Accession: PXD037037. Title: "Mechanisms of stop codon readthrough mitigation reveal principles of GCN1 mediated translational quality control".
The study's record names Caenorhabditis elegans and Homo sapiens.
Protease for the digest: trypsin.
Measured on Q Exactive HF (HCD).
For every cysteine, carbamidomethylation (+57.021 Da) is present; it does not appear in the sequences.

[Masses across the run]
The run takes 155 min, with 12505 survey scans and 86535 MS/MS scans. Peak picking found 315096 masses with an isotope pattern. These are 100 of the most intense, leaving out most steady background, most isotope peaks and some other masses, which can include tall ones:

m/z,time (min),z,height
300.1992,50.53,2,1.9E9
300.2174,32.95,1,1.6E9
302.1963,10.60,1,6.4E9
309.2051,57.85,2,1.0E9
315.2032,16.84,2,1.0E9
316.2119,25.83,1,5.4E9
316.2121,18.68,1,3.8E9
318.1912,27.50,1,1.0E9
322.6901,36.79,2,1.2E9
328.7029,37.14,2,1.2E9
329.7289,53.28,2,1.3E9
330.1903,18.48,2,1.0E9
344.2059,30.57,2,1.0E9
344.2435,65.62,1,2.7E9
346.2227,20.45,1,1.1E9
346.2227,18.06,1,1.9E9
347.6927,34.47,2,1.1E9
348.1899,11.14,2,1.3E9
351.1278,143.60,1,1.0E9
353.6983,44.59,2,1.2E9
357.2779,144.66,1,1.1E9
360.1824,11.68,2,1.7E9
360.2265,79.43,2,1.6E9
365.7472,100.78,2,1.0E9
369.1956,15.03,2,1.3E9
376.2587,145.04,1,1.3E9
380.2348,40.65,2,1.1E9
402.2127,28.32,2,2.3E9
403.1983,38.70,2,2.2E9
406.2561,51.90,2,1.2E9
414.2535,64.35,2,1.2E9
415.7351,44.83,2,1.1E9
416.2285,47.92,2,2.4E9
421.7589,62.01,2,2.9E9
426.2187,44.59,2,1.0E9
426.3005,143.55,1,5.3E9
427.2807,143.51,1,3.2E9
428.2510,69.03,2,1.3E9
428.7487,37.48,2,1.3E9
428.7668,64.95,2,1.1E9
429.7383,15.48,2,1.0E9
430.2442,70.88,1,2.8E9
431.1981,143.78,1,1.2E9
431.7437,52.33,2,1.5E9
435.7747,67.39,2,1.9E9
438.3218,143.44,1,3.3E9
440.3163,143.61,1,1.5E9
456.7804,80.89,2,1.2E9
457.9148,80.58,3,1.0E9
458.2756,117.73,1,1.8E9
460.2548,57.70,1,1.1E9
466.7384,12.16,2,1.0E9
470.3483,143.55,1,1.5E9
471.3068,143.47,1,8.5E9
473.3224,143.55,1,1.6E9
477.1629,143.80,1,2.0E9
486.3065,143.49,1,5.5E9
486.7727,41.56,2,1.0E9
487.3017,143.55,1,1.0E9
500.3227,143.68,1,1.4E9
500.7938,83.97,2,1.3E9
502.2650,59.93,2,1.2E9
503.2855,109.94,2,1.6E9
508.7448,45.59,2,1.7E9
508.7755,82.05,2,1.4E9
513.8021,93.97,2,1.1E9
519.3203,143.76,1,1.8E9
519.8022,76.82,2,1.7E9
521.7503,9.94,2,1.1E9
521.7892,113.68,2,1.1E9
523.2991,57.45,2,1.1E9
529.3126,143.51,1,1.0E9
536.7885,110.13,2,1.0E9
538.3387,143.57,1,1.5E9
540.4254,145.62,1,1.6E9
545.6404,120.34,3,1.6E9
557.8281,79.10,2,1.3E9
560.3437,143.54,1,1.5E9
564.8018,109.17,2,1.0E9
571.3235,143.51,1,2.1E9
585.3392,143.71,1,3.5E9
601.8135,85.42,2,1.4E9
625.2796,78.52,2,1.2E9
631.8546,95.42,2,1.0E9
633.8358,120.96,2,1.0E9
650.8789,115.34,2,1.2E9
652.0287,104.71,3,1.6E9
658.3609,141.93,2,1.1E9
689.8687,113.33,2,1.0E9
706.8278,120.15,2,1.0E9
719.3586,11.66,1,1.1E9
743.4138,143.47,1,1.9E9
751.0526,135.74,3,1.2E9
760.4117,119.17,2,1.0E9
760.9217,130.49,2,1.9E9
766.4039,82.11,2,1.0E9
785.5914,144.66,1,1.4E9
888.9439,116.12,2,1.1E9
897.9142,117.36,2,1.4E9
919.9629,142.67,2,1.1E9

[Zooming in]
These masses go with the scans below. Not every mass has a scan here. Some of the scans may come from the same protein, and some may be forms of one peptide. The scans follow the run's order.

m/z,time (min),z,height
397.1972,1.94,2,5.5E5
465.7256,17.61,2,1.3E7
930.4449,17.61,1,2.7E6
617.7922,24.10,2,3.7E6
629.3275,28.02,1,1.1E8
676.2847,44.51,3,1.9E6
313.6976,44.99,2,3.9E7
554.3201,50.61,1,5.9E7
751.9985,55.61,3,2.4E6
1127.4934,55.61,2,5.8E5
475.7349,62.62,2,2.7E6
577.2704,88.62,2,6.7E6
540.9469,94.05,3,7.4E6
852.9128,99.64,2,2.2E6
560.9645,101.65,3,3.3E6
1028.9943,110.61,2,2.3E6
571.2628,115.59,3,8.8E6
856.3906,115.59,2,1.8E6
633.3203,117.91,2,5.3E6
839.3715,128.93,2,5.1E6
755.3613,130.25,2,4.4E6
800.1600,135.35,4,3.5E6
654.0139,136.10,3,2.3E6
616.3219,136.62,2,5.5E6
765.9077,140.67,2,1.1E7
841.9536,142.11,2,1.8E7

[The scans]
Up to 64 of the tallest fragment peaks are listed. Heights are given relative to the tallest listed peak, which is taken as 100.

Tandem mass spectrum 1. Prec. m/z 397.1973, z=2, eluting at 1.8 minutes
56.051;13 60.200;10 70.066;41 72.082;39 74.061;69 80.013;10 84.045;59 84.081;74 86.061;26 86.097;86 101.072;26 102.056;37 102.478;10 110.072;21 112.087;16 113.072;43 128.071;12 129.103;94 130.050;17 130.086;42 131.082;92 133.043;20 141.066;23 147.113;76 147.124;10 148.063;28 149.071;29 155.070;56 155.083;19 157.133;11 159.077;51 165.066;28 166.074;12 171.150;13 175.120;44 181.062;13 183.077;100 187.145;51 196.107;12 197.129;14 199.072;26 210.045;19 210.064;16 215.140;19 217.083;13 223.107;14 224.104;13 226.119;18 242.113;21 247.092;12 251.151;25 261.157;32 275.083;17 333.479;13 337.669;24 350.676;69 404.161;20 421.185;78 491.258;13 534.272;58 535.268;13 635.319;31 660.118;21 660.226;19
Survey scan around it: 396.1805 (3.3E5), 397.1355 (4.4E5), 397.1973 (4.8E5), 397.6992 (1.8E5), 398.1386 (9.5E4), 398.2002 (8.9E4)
Likeliest peptide: GTTICNK (prob. 90%)
Protein: Transthyretin-like protein 15 (ttr-15, Q22288)
Fragment ions:
ion	m/z
y1	147.113
y2	261.157
y3	421.185
y4	534.272
y5	635.319
b2	159.077
y1-H2O	129.103
y1-NH3	130.086
y3-NH3	404.161
b2-H2O	141.066
b3-H2O	242.113
a2	131.082
Imm-T	74.061
Imm-K-NH3	84.081
Imm-L/I	86.097
Imm-C(cam)	133.043

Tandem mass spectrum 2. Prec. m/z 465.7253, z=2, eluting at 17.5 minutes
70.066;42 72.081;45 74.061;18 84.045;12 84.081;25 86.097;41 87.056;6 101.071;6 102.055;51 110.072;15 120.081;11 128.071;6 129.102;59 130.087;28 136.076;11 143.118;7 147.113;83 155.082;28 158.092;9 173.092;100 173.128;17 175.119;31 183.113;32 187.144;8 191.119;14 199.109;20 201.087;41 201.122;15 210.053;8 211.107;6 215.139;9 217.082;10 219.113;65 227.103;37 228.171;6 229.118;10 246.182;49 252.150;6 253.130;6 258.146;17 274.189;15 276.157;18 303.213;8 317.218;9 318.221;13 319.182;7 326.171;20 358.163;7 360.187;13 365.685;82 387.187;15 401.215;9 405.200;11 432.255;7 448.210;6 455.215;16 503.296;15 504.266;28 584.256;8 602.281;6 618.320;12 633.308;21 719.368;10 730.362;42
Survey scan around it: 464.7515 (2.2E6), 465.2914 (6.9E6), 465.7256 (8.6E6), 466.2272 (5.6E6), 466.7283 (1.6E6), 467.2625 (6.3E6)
Likeliest peptide: AEPEVEEK (prob. 99%)
Protein: Protein LSM14 homolog car-1 (car-1, Q9XW17)
Fragment ions:
ion	m/z
y1	147.113
y2	276.157
y3	405.200
y4	504.266
y5	633.308
y6	730.362
y6(2+)	365.685
b2	201.087
y1-H2O	129.102
y1-NH3	130.087
y2-H2O	258.146
y3-H2O	387.187
a2	173.092
int EP-CO	199.109
int EV-CO	201.122
int EV-H2O	211.107
int EP	227.103
int EV	229.118
int PEV	326.171
int EVE	358.163
int EPEV	455.215
int PEVEE	584.256
Imm-P	70.066
Imm-V	72.081
Imm-E-H2O	84.045
Imm-K-NH3	84.081
Imm-E	102.055

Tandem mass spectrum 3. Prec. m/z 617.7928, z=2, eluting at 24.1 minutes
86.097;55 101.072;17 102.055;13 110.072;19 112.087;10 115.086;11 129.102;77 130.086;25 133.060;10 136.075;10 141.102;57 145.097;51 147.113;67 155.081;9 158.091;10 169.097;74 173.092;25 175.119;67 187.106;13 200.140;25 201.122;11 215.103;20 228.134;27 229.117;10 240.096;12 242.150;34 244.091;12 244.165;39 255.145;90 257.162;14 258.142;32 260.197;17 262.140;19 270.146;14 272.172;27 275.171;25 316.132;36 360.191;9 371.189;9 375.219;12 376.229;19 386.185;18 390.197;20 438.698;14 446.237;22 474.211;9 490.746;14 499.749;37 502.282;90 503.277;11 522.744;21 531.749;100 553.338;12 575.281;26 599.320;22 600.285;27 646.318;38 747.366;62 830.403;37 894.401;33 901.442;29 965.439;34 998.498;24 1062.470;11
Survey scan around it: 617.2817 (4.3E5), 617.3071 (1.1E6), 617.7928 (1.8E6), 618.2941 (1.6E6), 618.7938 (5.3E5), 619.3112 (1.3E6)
Likeliest peptide: TAPAM[Oxidation]TAEAAER (prob. 99%)
Protein: Plasma membrane calcium-transporting ATPase mca-1 (mca-1, G5EFR6)
Fragment ions:
ion	m/z
y1	175.119
y4	446.237
y5	575.281
y6	646.318
y7	747.366
y8	894.401
y9	965.439
y10(2+)	531.749
b2	173.092
b3	270.146
y1-NH3	158.091
y8-CH4SO	830.403
y8-H2O(2+)	438.698
y9-CH4SO	901.442
y10-CH4SO	998.498
y10-CH4SO(2+)	499.749
y10-H2O(2+)	522.744
b2-H2O	155.081
a2	145.097
a3	242.150
int PAM[Oxidation]	316.132
Imm-E	102.055
Imm-R-NH3	112.087

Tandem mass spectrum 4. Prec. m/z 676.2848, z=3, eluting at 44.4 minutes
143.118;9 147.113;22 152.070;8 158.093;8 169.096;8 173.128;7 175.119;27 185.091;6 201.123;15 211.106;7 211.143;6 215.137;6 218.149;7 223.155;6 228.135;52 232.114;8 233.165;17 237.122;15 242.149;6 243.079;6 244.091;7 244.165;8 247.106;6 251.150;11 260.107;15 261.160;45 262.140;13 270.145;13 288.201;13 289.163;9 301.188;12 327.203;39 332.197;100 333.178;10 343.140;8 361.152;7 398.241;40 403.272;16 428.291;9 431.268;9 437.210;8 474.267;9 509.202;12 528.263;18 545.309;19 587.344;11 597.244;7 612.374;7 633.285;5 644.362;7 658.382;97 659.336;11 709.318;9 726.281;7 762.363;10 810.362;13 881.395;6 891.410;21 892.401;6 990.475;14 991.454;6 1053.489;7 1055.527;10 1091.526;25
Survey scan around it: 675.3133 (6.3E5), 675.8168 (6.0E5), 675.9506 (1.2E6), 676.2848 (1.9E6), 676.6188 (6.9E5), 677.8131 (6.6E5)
Likeliest peptide: HLDACETM[Oxidation]GNATSICSDK at M+1 (prob. 90%)
Protein: Plasma membrane calcium-transporting ATPase mca-1 (mca-1, G5EFR6)
Fragment ions:
ion	m/z
y1	147.113
y2	262.140
y4	509.202
y6	709.318
y7	810.362
y8	881.395
b2	251.150
b4	437.210
b5	597.244
b6	726.281
a2	223.155

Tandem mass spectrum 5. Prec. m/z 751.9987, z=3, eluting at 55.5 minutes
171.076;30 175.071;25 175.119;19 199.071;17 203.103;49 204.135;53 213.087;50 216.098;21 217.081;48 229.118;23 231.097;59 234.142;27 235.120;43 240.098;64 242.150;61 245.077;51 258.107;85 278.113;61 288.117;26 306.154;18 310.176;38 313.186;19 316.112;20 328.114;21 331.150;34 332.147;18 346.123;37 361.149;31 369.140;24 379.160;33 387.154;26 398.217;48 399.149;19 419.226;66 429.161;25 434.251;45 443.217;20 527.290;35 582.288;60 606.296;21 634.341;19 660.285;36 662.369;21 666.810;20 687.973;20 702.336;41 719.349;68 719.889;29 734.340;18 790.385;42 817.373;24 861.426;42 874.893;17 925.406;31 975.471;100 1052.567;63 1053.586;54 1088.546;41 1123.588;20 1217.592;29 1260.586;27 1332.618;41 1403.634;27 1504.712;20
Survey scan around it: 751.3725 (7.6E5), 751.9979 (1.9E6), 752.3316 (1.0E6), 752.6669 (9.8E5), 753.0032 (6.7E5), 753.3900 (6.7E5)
Likeliest peptide: SSTETDETADEINAAHYSQGK (prob. 99%)
Protein: Peptidyl-prolyl cis-trans isomerase 4 (cyn-4, P52012)
Fragment ions:
ion	m/z
y2	204.135
y4	419.226
y5	582.288
y6	719.349
y7	790.385
y8	861.426
y9	975.471
y10	1088.546
y11	1217.592
y12	1332.618
y12(2+)	666.810
y13	1403.634
y13(2+)	702.336
y14	1504.712
y15(2+)	817.373
y16(2+)	874.893
y17(2+)	925.406
b2	175.071
b3-H2O	258.107
b4-H2O	387.154
int TAD	288.117
int ADE	316.112
int ETD-H2O	328.114
int TET	332.147
int ETD	346.123
int YSQ-H2O	361.149
int YSQ	379.160

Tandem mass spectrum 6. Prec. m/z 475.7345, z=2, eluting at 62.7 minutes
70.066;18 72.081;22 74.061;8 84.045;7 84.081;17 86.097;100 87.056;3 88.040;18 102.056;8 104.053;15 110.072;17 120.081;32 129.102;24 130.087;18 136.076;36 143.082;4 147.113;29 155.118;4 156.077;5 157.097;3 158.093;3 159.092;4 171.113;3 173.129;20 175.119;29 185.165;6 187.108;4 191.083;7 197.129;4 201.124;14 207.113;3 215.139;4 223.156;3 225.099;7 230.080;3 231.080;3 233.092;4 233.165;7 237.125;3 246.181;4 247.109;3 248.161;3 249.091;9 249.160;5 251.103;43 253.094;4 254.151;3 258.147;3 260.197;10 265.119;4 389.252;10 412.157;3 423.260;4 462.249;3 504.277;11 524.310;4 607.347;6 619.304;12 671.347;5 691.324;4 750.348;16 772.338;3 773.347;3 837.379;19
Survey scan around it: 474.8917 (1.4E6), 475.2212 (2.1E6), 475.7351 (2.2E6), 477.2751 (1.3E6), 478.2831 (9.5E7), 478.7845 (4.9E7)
Likeliest peptide: LSMDDTIR (prob. 99%)
Protein: SEA domain-containing protein (CELE_Y48G1BR.1, Q9N3P6)
Fragment ions:
ion	m/z
y1	175.119
y3	389.252
y4	504.277
y5	619.304
y6	750.348
y7	837.379
b2	201.124
y1-NH3	158.093
a2	173.129
Imm-T	74.061
Imm-L/I	86.097
Imm-D	88.040
Imm-M	104.053

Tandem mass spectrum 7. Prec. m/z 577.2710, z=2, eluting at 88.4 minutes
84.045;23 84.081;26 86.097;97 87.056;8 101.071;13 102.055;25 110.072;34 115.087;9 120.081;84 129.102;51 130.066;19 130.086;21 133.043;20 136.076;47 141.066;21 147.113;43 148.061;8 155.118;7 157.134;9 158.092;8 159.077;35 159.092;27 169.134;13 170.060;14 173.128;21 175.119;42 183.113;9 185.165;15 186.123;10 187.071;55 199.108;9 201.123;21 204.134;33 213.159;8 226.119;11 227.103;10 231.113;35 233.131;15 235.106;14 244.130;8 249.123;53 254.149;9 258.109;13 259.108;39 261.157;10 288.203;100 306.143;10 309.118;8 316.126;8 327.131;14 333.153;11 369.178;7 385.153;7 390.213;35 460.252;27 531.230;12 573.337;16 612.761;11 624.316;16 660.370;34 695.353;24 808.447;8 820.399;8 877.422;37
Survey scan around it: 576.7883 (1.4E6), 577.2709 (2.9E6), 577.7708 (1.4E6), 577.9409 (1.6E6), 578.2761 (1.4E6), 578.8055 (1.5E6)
Likeliest peptide: EFGCSLGDLR (prob. 99%)
Protein: Plasma membrane calcium-transporting ATPase mca-1 (mca-1, G5EFR6)
Fragment ions:
ion	m/z
y1	175.119
y2	288.203
y4	460.252
y5	573.337
y6	660.370
y7	820.399
y8	877.422
y1-NH3	158.092
b2-H2O	259.108
b3-H2O	316.126
a1	102.055
a2	249.123
a3	306.143
Imm-E-H2O	84.045
Imm-L/I	86.097
Imm-F	120.081
Imm-C(cam)	133.043

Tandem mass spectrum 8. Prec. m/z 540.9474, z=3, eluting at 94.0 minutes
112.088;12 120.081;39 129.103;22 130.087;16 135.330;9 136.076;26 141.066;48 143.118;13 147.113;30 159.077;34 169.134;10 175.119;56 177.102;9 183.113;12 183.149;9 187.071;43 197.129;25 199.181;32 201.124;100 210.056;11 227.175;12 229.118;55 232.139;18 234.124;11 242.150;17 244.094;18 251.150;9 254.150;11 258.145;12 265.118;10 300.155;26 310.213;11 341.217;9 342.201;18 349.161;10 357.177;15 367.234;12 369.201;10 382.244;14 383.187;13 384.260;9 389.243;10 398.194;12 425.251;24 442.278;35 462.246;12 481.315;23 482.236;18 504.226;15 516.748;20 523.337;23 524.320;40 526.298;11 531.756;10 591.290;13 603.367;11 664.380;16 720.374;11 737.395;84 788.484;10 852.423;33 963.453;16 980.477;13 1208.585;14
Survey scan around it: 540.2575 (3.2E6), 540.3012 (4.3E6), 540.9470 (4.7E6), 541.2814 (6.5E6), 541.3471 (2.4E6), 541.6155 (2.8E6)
Likeliest peptide: ADIIDLQDPNHLEK (prob. 99%)
Protein: Peptidyl-prolyl cis-trans isomerase 4 (cyn-4, P52012)
Fragment ions:
ion	m/z
y1	147.113
y3	389.243
y4	526.298
y6	737.395
y6(2+)	369.201
y7	852.423
y8	980.477
y10	1208.585
b2	187.071
b3	300.155
y1-H2O	129.103
y1-NH3	130.087
y2-H2O	258.145
y6-NH3	720.374
y8-NH3	963.453
a2	159.077
int DII	342.201
int PNH	349.161
int DLQ	357.177
int PNHL	462.246
int PNHLE	591.290

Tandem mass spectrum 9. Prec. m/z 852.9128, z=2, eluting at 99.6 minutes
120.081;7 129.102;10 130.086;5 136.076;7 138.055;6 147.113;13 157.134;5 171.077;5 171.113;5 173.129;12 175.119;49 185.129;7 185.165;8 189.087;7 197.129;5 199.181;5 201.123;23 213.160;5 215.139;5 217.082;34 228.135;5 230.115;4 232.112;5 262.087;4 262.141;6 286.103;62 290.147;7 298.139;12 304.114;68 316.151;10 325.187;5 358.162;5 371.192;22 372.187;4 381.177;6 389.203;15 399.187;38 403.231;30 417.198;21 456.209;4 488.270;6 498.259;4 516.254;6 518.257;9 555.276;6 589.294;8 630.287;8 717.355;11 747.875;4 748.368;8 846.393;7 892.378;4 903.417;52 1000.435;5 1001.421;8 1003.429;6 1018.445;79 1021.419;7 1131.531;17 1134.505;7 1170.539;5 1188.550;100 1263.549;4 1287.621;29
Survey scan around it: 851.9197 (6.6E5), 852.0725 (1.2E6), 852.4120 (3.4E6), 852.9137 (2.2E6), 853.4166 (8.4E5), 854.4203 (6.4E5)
Likeliest peptide: TDSLVGLN[Deamidated]GEQADLDR at M+1 (prob. 90%)
Protein: Plasma membrane calcium-transporting ATPase mca-1 (mca-1, G5EFR6)
Fragment ions:
ion	m/z
y1	175.119
y2	290.147
y3	403.231
y4	518.257
y5	589.294
y6	717.355
y7	846.393
y8	903.417
y9	1018.445
y10	1131.531
y11	1188.550
y12	1287.621
b2	217.082
b3	304.114
b4	417.198
y9-H2O	1000.435
y9-NH3	1001.421
y11-H2O	1170.539
b3-H2O	286.103
b4-H2O	399.187
b5-H2O	498.259
b6-H2O	555.276
a2	189.087
a4	389.203
int GL	171.113
int SL-CO	173.129
int LV-CO	185.165
int SL	201.123
int LV	213.160
int DSL-H2O	298.139
int DSL	316.151

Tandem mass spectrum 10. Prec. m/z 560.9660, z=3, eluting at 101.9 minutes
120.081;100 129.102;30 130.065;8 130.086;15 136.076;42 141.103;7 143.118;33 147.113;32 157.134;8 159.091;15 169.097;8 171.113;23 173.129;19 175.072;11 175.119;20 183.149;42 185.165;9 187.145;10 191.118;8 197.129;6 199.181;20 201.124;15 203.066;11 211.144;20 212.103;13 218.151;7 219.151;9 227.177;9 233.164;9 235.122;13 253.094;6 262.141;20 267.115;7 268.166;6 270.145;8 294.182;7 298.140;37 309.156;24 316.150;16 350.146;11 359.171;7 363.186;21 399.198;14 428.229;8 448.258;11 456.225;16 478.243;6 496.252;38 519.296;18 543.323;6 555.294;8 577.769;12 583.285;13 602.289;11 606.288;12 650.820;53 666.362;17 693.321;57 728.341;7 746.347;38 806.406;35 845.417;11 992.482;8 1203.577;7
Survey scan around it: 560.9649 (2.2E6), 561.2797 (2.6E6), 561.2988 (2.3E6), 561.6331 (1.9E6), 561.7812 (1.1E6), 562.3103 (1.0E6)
Likeliest peptide: VAPLPPNFVYSPHDK (prob. 99%)
Protein: Protein cuti-1 (cuti-1, O02051)
Fragment ions:
ion	m/z
y1	147.113
y2	262.141
y3	399.198
y4	496.252
y5	583.285
y6	746.347
y7	845.417
y8	992.482
y10	1203.577
y10(2+)	602.289
y11(2+)	650.820
b2	171.113
b3	268.166
y1-H2O	129.102
y1-NH3	130.086
y4-H2O	478.243
y6-H2O	728.341
a2	143.118
p-NH3(3+)	555.294
int AP-CO	141.103
int AP	169.097
int PL-CO	183.149
int PL	211.144
int PN	212.103
int HD	253.094
int PPN	309.156
int PHD	350.146
int PNF	359.171
int PPNF	456.225
int PLPPN	519.296
int PLPPNF	666.362
Imm-F	120.081
Imm-Y	136.076

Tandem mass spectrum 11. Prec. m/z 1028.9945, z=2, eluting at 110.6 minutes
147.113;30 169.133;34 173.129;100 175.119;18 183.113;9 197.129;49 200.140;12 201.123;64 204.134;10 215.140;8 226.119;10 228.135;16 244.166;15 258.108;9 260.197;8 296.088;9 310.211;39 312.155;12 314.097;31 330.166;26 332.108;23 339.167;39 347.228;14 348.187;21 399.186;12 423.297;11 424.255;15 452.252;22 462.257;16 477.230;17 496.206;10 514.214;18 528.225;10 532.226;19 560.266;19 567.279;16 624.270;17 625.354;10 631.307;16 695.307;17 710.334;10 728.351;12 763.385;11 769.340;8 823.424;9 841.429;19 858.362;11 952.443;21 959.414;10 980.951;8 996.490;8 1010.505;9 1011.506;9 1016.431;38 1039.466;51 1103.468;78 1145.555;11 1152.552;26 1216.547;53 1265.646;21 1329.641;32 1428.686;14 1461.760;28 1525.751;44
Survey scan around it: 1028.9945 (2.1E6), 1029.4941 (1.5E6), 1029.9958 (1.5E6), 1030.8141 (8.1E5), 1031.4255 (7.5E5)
Likeliest peptide: SIESDPVLLSGTYAM[Oxidation]EGSGK (prob. 99%)
Protein: Plasma membrane calcium-transporting ATPase mca-1 (mca-1, G5EFR6)
Fragment ions:
ion	m/z
y1	147.113
y2	204.134
y4	348.187
y5	477.230
y6	624.270
y7	695.307
y8	858.362
y9	959.414
y10	1016.431
y11	1103.468
y12	1216.547
y13	1329.641
y14	1428.686
y15	1525.751
y15(2+)	763.385
b2	201.123
b3	330.166
b5	532.226
b7	728.351
b8	841.429
y6-CH4SO	560.266
y7-CH4SO	631.307
y10-CH4SO	952.443
y11-CH4SO	1039.466
y12-CH4SO	1152.552
y13-CH4SO	1265.646
y15-CH4SO	1461.760
b2-H2O	183.113
b3-H2O	312.155
b4-H2O	399.186
b5-H2O	514.214
b7-H2O	710.334
b8-H2O	823.424
a2	173.129
int PV-CO	169.133
int PV	197.129
int PVL	310.211
int ESD-H2O	314.097
int ESD	332.108
int PVLL	423.297

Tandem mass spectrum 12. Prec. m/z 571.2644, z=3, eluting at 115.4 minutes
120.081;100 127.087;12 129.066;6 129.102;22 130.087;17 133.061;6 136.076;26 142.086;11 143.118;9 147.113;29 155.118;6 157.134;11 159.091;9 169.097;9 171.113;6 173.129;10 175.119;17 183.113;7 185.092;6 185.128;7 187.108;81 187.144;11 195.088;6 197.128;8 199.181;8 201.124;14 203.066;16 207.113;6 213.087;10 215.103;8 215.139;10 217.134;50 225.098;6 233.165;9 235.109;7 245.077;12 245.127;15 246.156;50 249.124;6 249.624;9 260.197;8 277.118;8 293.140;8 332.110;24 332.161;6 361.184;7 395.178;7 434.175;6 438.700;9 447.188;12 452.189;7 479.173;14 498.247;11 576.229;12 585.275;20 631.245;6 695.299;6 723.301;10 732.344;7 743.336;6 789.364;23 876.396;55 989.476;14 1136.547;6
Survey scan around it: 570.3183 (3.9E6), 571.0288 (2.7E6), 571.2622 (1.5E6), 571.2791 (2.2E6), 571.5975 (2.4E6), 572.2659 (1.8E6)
Likeliest peptide: PFSDEFISGFSHDAR (prob. 99%)
Protein: Peptidyl-prolyl cis-trans isomerase 4 (cyn-4, P52012)
Fragment ions:
ion	m/z
y1	175.119
y2	246.156
y3	361.184
y4	498.247
y4(2+)	249.624
y5	585.275
y5(2+)	293.140
y6	732.344
y7	789.364
y8	876.396
y8(2+)	438.700
y9	989.476
y10	1136.547
b2	245.127
b3	332.161
b4	447.188
b5	576.229
b6	723.301
a2	217.134
a6	695.299
int IS-CO	173.129
int IS-H2O	183.113
int IS	201.124
int SD	203.066
int FS-CO	207.113
int SH	225.098
int FS	235.109
int DE	245.077
int EF-CO	249.124
int EF	277.118
int SDE	332.110
int FSDE	479.173
Imm-F	120.081

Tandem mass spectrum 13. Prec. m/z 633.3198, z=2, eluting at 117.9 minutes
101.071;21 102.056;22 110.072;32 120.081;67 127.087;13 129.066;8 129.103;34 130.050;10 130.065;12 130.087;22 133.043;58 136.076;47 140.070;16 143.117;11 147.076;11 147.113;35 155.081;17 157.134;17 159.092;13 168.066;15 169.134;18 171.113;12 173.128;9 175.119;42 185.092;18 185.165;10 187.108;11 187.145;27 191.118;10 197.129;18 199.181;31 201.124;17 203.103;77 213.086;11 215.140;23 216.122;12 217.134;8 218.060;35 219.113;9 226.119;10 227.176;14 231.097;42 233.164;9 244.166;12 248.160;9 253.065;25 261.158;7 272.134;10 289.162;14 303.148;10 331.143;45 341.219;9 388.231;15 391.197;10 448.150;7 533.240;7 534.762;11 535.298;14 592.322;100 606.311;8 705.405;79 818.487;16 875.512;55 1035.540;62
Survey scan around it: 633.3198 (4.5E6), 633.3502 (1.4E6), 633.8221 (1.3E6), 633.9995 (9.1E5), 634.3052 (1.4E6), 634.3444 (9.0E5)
Likeliest peptide: TECGLLGFVNR (prob. 99%)
Protein: Plasma membrane calcium-transporting ATPase mca-1 (mca-1, G5EFR6)
Fragment ions:
ion	m/z
y1	175.119
y2	289.162
y3	388.231
y4	535.298
y5	592.322
y6	705.405
y7	818.487
y8	875.512
y9	1035.540
b2	231.097
b4	448.150
y2-NH3	272.134
b2-H2O	213.086
a2	203.103
int GL-CO	143.117
int GL	171.113
int LL-CO	199.181
int CG	218.060
int LL	227.176
int CGL	331.143
int GLLG	341.219
Imm-E	102.056
Imm-F	120.081
Imm-C(cam)	133.043

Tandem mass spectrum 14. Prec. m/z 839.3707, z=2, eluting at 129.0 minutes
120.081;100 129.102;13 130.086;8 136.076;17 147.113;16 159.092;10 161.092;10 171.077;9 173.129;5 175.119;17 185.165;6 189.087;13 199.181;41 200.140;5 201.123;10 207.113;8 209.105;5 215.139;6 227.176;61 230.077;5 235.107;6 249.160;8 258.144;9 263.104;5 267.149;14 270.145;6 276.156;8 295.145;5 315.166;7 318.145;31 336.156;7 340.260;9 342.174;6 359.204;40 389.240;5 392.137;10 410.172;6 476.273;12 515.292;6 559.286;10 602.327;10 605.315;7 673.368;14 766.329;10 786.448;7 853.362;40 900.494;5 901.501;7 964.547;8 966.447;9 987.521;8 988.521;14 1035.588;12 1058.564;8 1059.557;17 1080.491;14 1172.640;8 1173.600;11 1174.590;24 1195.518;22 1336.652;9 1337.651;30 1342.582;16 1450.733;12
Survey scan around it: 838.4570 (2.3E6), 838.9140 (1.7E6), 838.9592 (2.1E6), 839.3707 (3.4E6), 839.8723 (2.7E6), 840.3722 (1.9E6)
Likeliest peptide: no peptide assigned

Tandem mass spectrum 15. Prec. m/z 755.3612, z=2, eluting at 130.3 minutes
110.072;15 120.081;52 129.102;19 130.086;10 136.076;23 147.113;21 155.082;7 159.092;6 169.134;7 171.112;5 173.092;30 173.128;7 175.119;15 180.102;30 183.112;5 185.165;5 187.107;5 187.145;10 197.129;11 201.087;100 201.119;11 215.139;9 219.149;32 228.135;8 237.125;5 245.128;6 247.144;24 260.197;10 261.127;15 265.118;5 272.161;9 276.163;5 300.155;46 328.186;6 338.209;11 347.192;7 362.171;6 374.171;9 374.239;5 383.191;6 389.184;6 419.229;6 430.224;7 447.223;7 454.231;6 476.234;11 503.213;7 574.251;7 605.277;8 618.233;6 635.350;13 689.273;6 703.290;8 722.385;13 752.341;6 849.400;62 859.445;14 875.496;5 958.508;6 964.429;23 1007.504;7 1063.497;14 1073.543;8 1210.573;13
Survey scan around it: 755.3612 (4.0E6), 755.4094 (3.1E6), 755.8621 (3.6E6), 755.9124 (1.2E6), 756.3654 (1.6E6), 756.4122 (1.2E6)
Likeliest peptide: AEVFVDPFEEAEK (prob. 99%)
Protein: Peptidyl-prolyl cis-trans isomerase 4 (cyn-4, P52012)
Fragment ions:
ion	m/z
y1	147.113
y3	347.192
y4	476.234
y5	605.277
y6	752.341
y7	849.400
y8	964.429
y9	1063.497
y10	1210.573
b2	201.087
b3	300.155
b4	447.223
y1-H2O	129.102
y1-NH3	130.086
a2	173.092
a3	272.161
a4	419.229
int VF-CO	219.149
int PF	245.128
int VF	247.144
int FVD	362.171
int PFE	374.171
int PFEE	503.213
int PFEEA	574.251
int PFEEAE	703.290
Imm-F	120.081

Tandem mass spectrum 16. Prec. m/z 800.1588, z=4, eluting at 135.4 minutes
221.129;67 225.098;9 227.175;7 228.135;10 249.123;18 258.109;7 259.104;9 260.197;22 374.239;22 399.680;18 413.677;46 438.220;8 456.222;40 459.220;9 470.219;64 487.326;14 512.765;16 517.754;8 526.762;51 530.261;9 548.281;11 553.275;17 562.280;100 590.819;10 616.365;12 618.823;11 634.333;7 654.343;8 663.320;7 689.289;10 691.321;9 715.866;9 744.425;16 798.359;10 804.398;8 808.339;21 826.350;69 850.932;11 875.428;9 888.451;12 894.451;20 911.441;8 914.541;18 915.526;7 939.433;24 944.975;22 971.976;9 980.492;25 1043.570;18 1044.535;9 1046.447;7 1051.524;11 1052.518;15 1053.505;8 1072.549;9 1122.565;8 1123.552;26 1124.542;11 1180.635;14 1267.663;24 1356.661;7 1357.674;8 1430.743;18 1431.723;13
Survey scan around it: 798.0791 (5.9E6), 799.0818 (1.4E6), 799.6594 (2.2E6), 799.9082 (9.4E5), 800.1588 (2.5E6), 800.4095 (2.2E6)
Likeliest peptide: TFTDHSHILAIATSGNVYSHEAVQELNLK at M+2 (prob. 99%)
Protein: Peptidyl-prolyl cis-trans isomerase 4 (cyn-4, P52012)
Fragment ions:
ion	m/z
y2	260.197
y3	374.239
y4	487.326
y5	616.365
y6	744.425
y8	914.541
y9	1043.570
y10	1180.635
y10(2+)	590.819
y11	1267.663
y11(2+)	634.333
y12	1430.743
y12(2+)	715.866
y15(2+)	850.932
y16(2+)	894.451
y17(2+)	944.975
y18(2+)	980.492
y20(2+)	1072.549
b2	249.123
b6	689.289
b7	826.350
b7(2+)	413.677
b8	939.433
b8(2+)	470.219
b9	1052.518
b9(2+)	526.762
b10	1123.552
b10(2+)	562.280
b11(2+)	618.823
b12(2+)	654.343
y18-NH3(2+)	971.976
b7-H2O	808.339
b9-H2O(2+)	517.754
b10-H2O(2+)	553.275
a2	221.129
a7	798.359
a8	911.441
int HS	225.098
int IL	227.175
int VQ	228.135
int QE	258.109
int SGN	259.104

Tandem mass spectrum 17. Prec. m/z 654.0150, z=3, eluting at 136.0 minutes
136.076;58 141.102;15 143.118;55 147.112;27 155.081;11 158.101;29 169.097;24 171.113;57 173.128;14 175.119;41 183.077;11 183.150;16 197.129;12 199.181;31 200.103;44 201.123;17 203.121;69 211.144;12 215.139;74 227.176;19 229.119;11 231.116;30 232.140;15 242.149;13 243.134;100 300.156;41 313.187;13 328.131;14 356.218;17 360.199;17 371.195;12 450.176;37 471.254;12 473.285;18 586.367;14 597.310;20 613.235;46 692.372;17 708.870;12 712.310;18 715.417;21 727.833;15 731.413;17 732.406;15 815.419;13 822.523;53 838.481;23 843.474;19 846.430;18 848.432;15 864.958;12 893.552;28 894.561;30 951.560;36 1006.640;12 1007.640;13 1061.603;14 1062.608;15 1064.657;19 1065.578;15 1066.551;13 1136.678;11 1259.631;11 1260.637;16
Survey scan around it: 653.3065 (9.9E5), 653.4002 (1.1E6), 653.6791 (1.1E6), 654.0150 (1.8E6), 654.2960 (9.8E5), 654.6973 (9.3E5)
Likeliest peptide: unknown

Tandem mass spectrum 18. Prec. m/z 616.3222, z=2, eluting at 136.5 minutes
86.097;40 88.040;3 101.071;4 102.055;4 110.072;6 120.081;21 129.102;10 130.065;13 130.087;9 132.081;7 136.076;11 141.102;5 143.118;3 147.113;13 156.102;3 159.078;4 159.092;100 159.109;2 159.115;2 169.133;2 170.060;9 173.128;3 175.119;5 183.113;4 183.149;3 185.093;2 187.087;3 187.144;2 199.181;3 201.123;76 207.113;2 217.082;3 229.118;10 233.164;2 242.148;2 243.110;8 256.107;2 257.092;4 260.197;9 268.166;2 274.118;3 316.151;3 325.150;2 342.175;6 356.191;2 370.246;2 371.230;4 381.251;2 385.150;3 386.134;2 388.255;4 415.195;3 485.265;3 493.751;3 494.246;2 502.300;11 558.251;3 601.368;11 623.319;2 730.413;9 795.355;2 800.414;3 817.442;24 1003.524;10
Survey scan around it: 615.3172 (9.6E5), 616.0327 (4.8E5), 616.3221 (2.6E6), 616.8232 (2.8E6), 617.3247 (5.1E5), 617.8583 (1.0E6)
Likeliest peptide: DIWSEVNQLK (prob. 99%)
Protein: Nematode cuticle collagen N-terminal domain-containing protein (col-125, Q18302)
Fragment ions:
ion	m/z
y1	147.113
y2	260.197
y3	388.255
y4	502.300
y5	601.368
y6	730.413
y7	817.442
y8	1003.524
b2	229.118
b3	415.195
y1-H2O	129.102
y1-NH3	130.087
y3-H2O	370.246
y3-NH3	371.230
y7-NH3	800.414
y8-NH3(2+)	493.751
a1	88.040
a2	201.123
int SE	217.082
int QL	242.148
int NQ	243.110
int WS-H2O	256.107
int WS	274.118
int SEV	316.151
int VNQ	342.175
int NQL	356.191
Imm-L/I	86.097
Imm-Q	101.071
Imm-E	102.055
Imm-W	159.092

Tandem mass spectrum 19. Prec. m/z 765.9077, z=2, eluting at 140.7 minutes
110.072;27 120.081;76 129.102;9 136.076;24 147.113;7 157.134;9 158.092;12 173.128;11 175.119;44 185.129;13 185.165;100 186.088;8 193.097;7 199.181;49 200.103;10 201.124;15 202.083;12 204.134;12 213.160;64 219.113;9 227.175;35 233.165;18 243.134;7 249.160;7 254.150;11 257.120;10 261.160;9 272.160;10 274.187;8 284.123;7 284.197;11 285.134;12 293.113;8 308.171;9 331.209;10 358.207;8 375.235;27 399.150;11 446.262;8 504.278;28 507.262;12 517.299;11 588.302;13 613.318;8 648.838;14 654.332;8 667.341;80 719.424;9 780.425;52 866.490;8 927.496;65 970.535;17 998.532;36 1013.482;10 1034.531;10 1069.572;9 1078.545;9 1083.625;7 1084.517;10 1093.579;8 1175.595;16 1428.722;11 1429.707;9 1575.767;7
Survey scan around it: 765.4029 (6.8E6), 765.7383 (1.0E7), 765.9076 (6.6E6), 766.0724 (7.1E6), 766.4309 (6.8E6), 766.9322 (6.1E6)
Likeliest peptide: ILEPGEDFLALEGK (prob. 99%)
Protein: Plasma membrane calcium-transporting ATPase mca-1 (mca-1, G5EFR6)
Fragment ions:
ion	m/z
y1	147.113
y2	204.134
y4	446.262
y5	517.299
y10	1078.545
y11	1175.595
y11(2+)	588.302
b2	227.175
y1-H2O	129.102
a2	199.181
Imm-F	120.081
Probably mixed in: VLAQGIHFSASNAAFLYETVR [z=3] - y1 175.119, b2 213.160, y2 274.187, b3 284.197, y3 375.235, y4 504.278, y5 667.341, b7 719.424, y6 780.425, b8 866.490, y7 927.496, y8 998.532, y9 1069.572, y13 1428.722

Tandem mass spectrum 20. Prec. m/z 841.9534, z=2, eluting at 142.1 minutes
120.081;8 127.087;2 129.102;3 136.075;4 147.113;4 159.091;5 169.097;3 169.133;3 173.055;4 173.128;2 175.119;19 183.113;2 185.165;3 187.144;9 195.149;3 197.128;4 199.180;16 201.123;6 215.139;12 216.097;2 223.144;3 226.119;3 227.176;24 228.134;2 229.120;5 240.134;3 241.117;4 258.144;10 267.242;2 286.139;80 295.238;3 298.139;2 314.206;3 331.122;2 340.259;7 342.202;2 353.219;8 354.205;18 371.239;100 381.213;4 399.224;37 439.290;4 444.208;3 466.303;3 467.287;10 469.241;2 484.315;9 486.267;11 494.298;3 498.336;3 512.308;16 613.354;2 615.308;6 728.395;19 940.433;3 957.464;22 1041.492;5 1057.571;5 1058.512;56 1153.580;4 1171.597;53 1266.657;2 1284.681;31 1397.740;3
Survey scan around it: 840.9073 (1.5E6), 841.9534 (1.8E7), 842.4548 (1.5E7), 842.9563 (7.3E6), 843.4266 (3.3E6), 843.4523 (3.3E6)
Likeliest peptide: GDLLLLTNDLEDPVR (prob. 99%)
Protein: Signal peptidase complex catalytic subunit SEC11 (sec-11, Q9N3D0)
Fragment ions:
ion	m/z
y1	175.119
y3	371.239
y4	486.267
y5	615.308
y6	728.395
y8	957.464
y9	1058.512
y10	1171.597
y11	1284.681
b2	173.055
b3	286.139
b4	399.224
b5	512.308
y4-NH3	469.241
y8-NH3	940.433
y9-NH3	1041.492
y10-H2O	1153.580
b4-H2O	381.213
b5-H2O	494.298
a3	258.144
a5	484.315
int PV-CO	169.133
int LT-CO	187.144
int PV	197.128
int LL-CO	199.180
int DL-CO	201.123
int LT	215.139
int TN	216.097
int LL	227.176
int DL	229.120
int TND	331.122
int LLL	340.259
int DLL	342.202
int LTND	444.208

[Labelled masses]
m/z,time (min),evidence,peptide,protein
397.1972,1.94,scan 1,GTTICNK,ttr-15
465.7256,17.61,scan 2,AEPEVEEK,car-1
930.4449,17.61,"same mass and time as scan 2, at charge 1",AEPEVEEK,car-1
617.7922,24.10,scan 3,TAPAM[Oxidation]TAEAAER,mca-1
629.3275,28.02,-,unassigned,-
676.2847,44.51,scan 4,HLDACETM[Oxidation]GNATSICSDK at M+1,mca-1
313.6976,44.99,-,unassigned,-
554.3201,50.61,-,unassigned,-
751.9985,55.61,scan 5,SSTETDETADEINAAHYSQGK,cyn-4
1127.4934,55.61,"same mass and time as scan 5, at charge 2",SSTETDETADEINAAHYSQGK,cyn-4
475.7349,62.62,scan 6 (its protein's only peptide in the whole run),LSMDDTIR,SEA domain-containing protein (Q9N3P6) (rests on one peptide)
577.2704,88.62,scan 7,EFGCSLGDLR,mca-1
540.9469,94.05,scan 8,ADIIDLQDPNHLEK,cyn-4
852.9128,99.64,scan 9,TDSLVGLN[Deamidated]GEQADLDR at M+1,mca-1
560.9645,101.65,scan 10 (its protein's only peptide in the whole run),VAPLPPNFVYSPHDK,cuti-1 (rests on one peptide)
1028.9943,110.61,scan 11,SIESDPVLLSGTYAM[Oxidation]EGSGK,mca-1
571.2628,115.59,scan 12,PFSDEFISGFSHDAR,cyn-4
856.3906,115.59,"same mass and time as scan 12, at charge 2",PFSDEFISGFSHDAR,cyn-4
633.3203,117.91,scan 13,TECGLLGFVNR,mca-1
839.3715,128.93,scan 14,unassigned,-
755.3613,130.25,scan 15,AEVFVDPFEEAEK,cyn-4
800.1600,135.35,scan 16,TFTDHSHILAIATSGNVYSHEAVQELNLK at M+2,cyn-4
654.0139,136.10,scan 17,unassigned,-
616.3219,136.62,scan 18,DIWSEVNQLK,col-125
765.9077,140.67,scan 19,ILEPGEDFLALEGK,mca-1
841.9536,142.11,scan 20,GDLLLLTNDLEDPVR,sec-11

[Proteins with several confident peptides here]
- Scans 3, 4, 7, 9, 11, 13 and 19: 7 peptides of Plasma membrane calcium-transporting ATPase mca-1 (mca-1, G5EFR6). These scans cover residues 39-48, 78-93, 282-301, 463-480, 552-562, 749-762 and 1162-1173 of its 1252 residues.
- Scans 5, 8, 12, 15 and 16: 5 peptides of Peptidyl-prolyl cis-trans isomerase 4 (cyn-4, P52012). These scans cover residues 112-140, 156-169, 225-245, 349-363 and 431-443 of its 523 residues.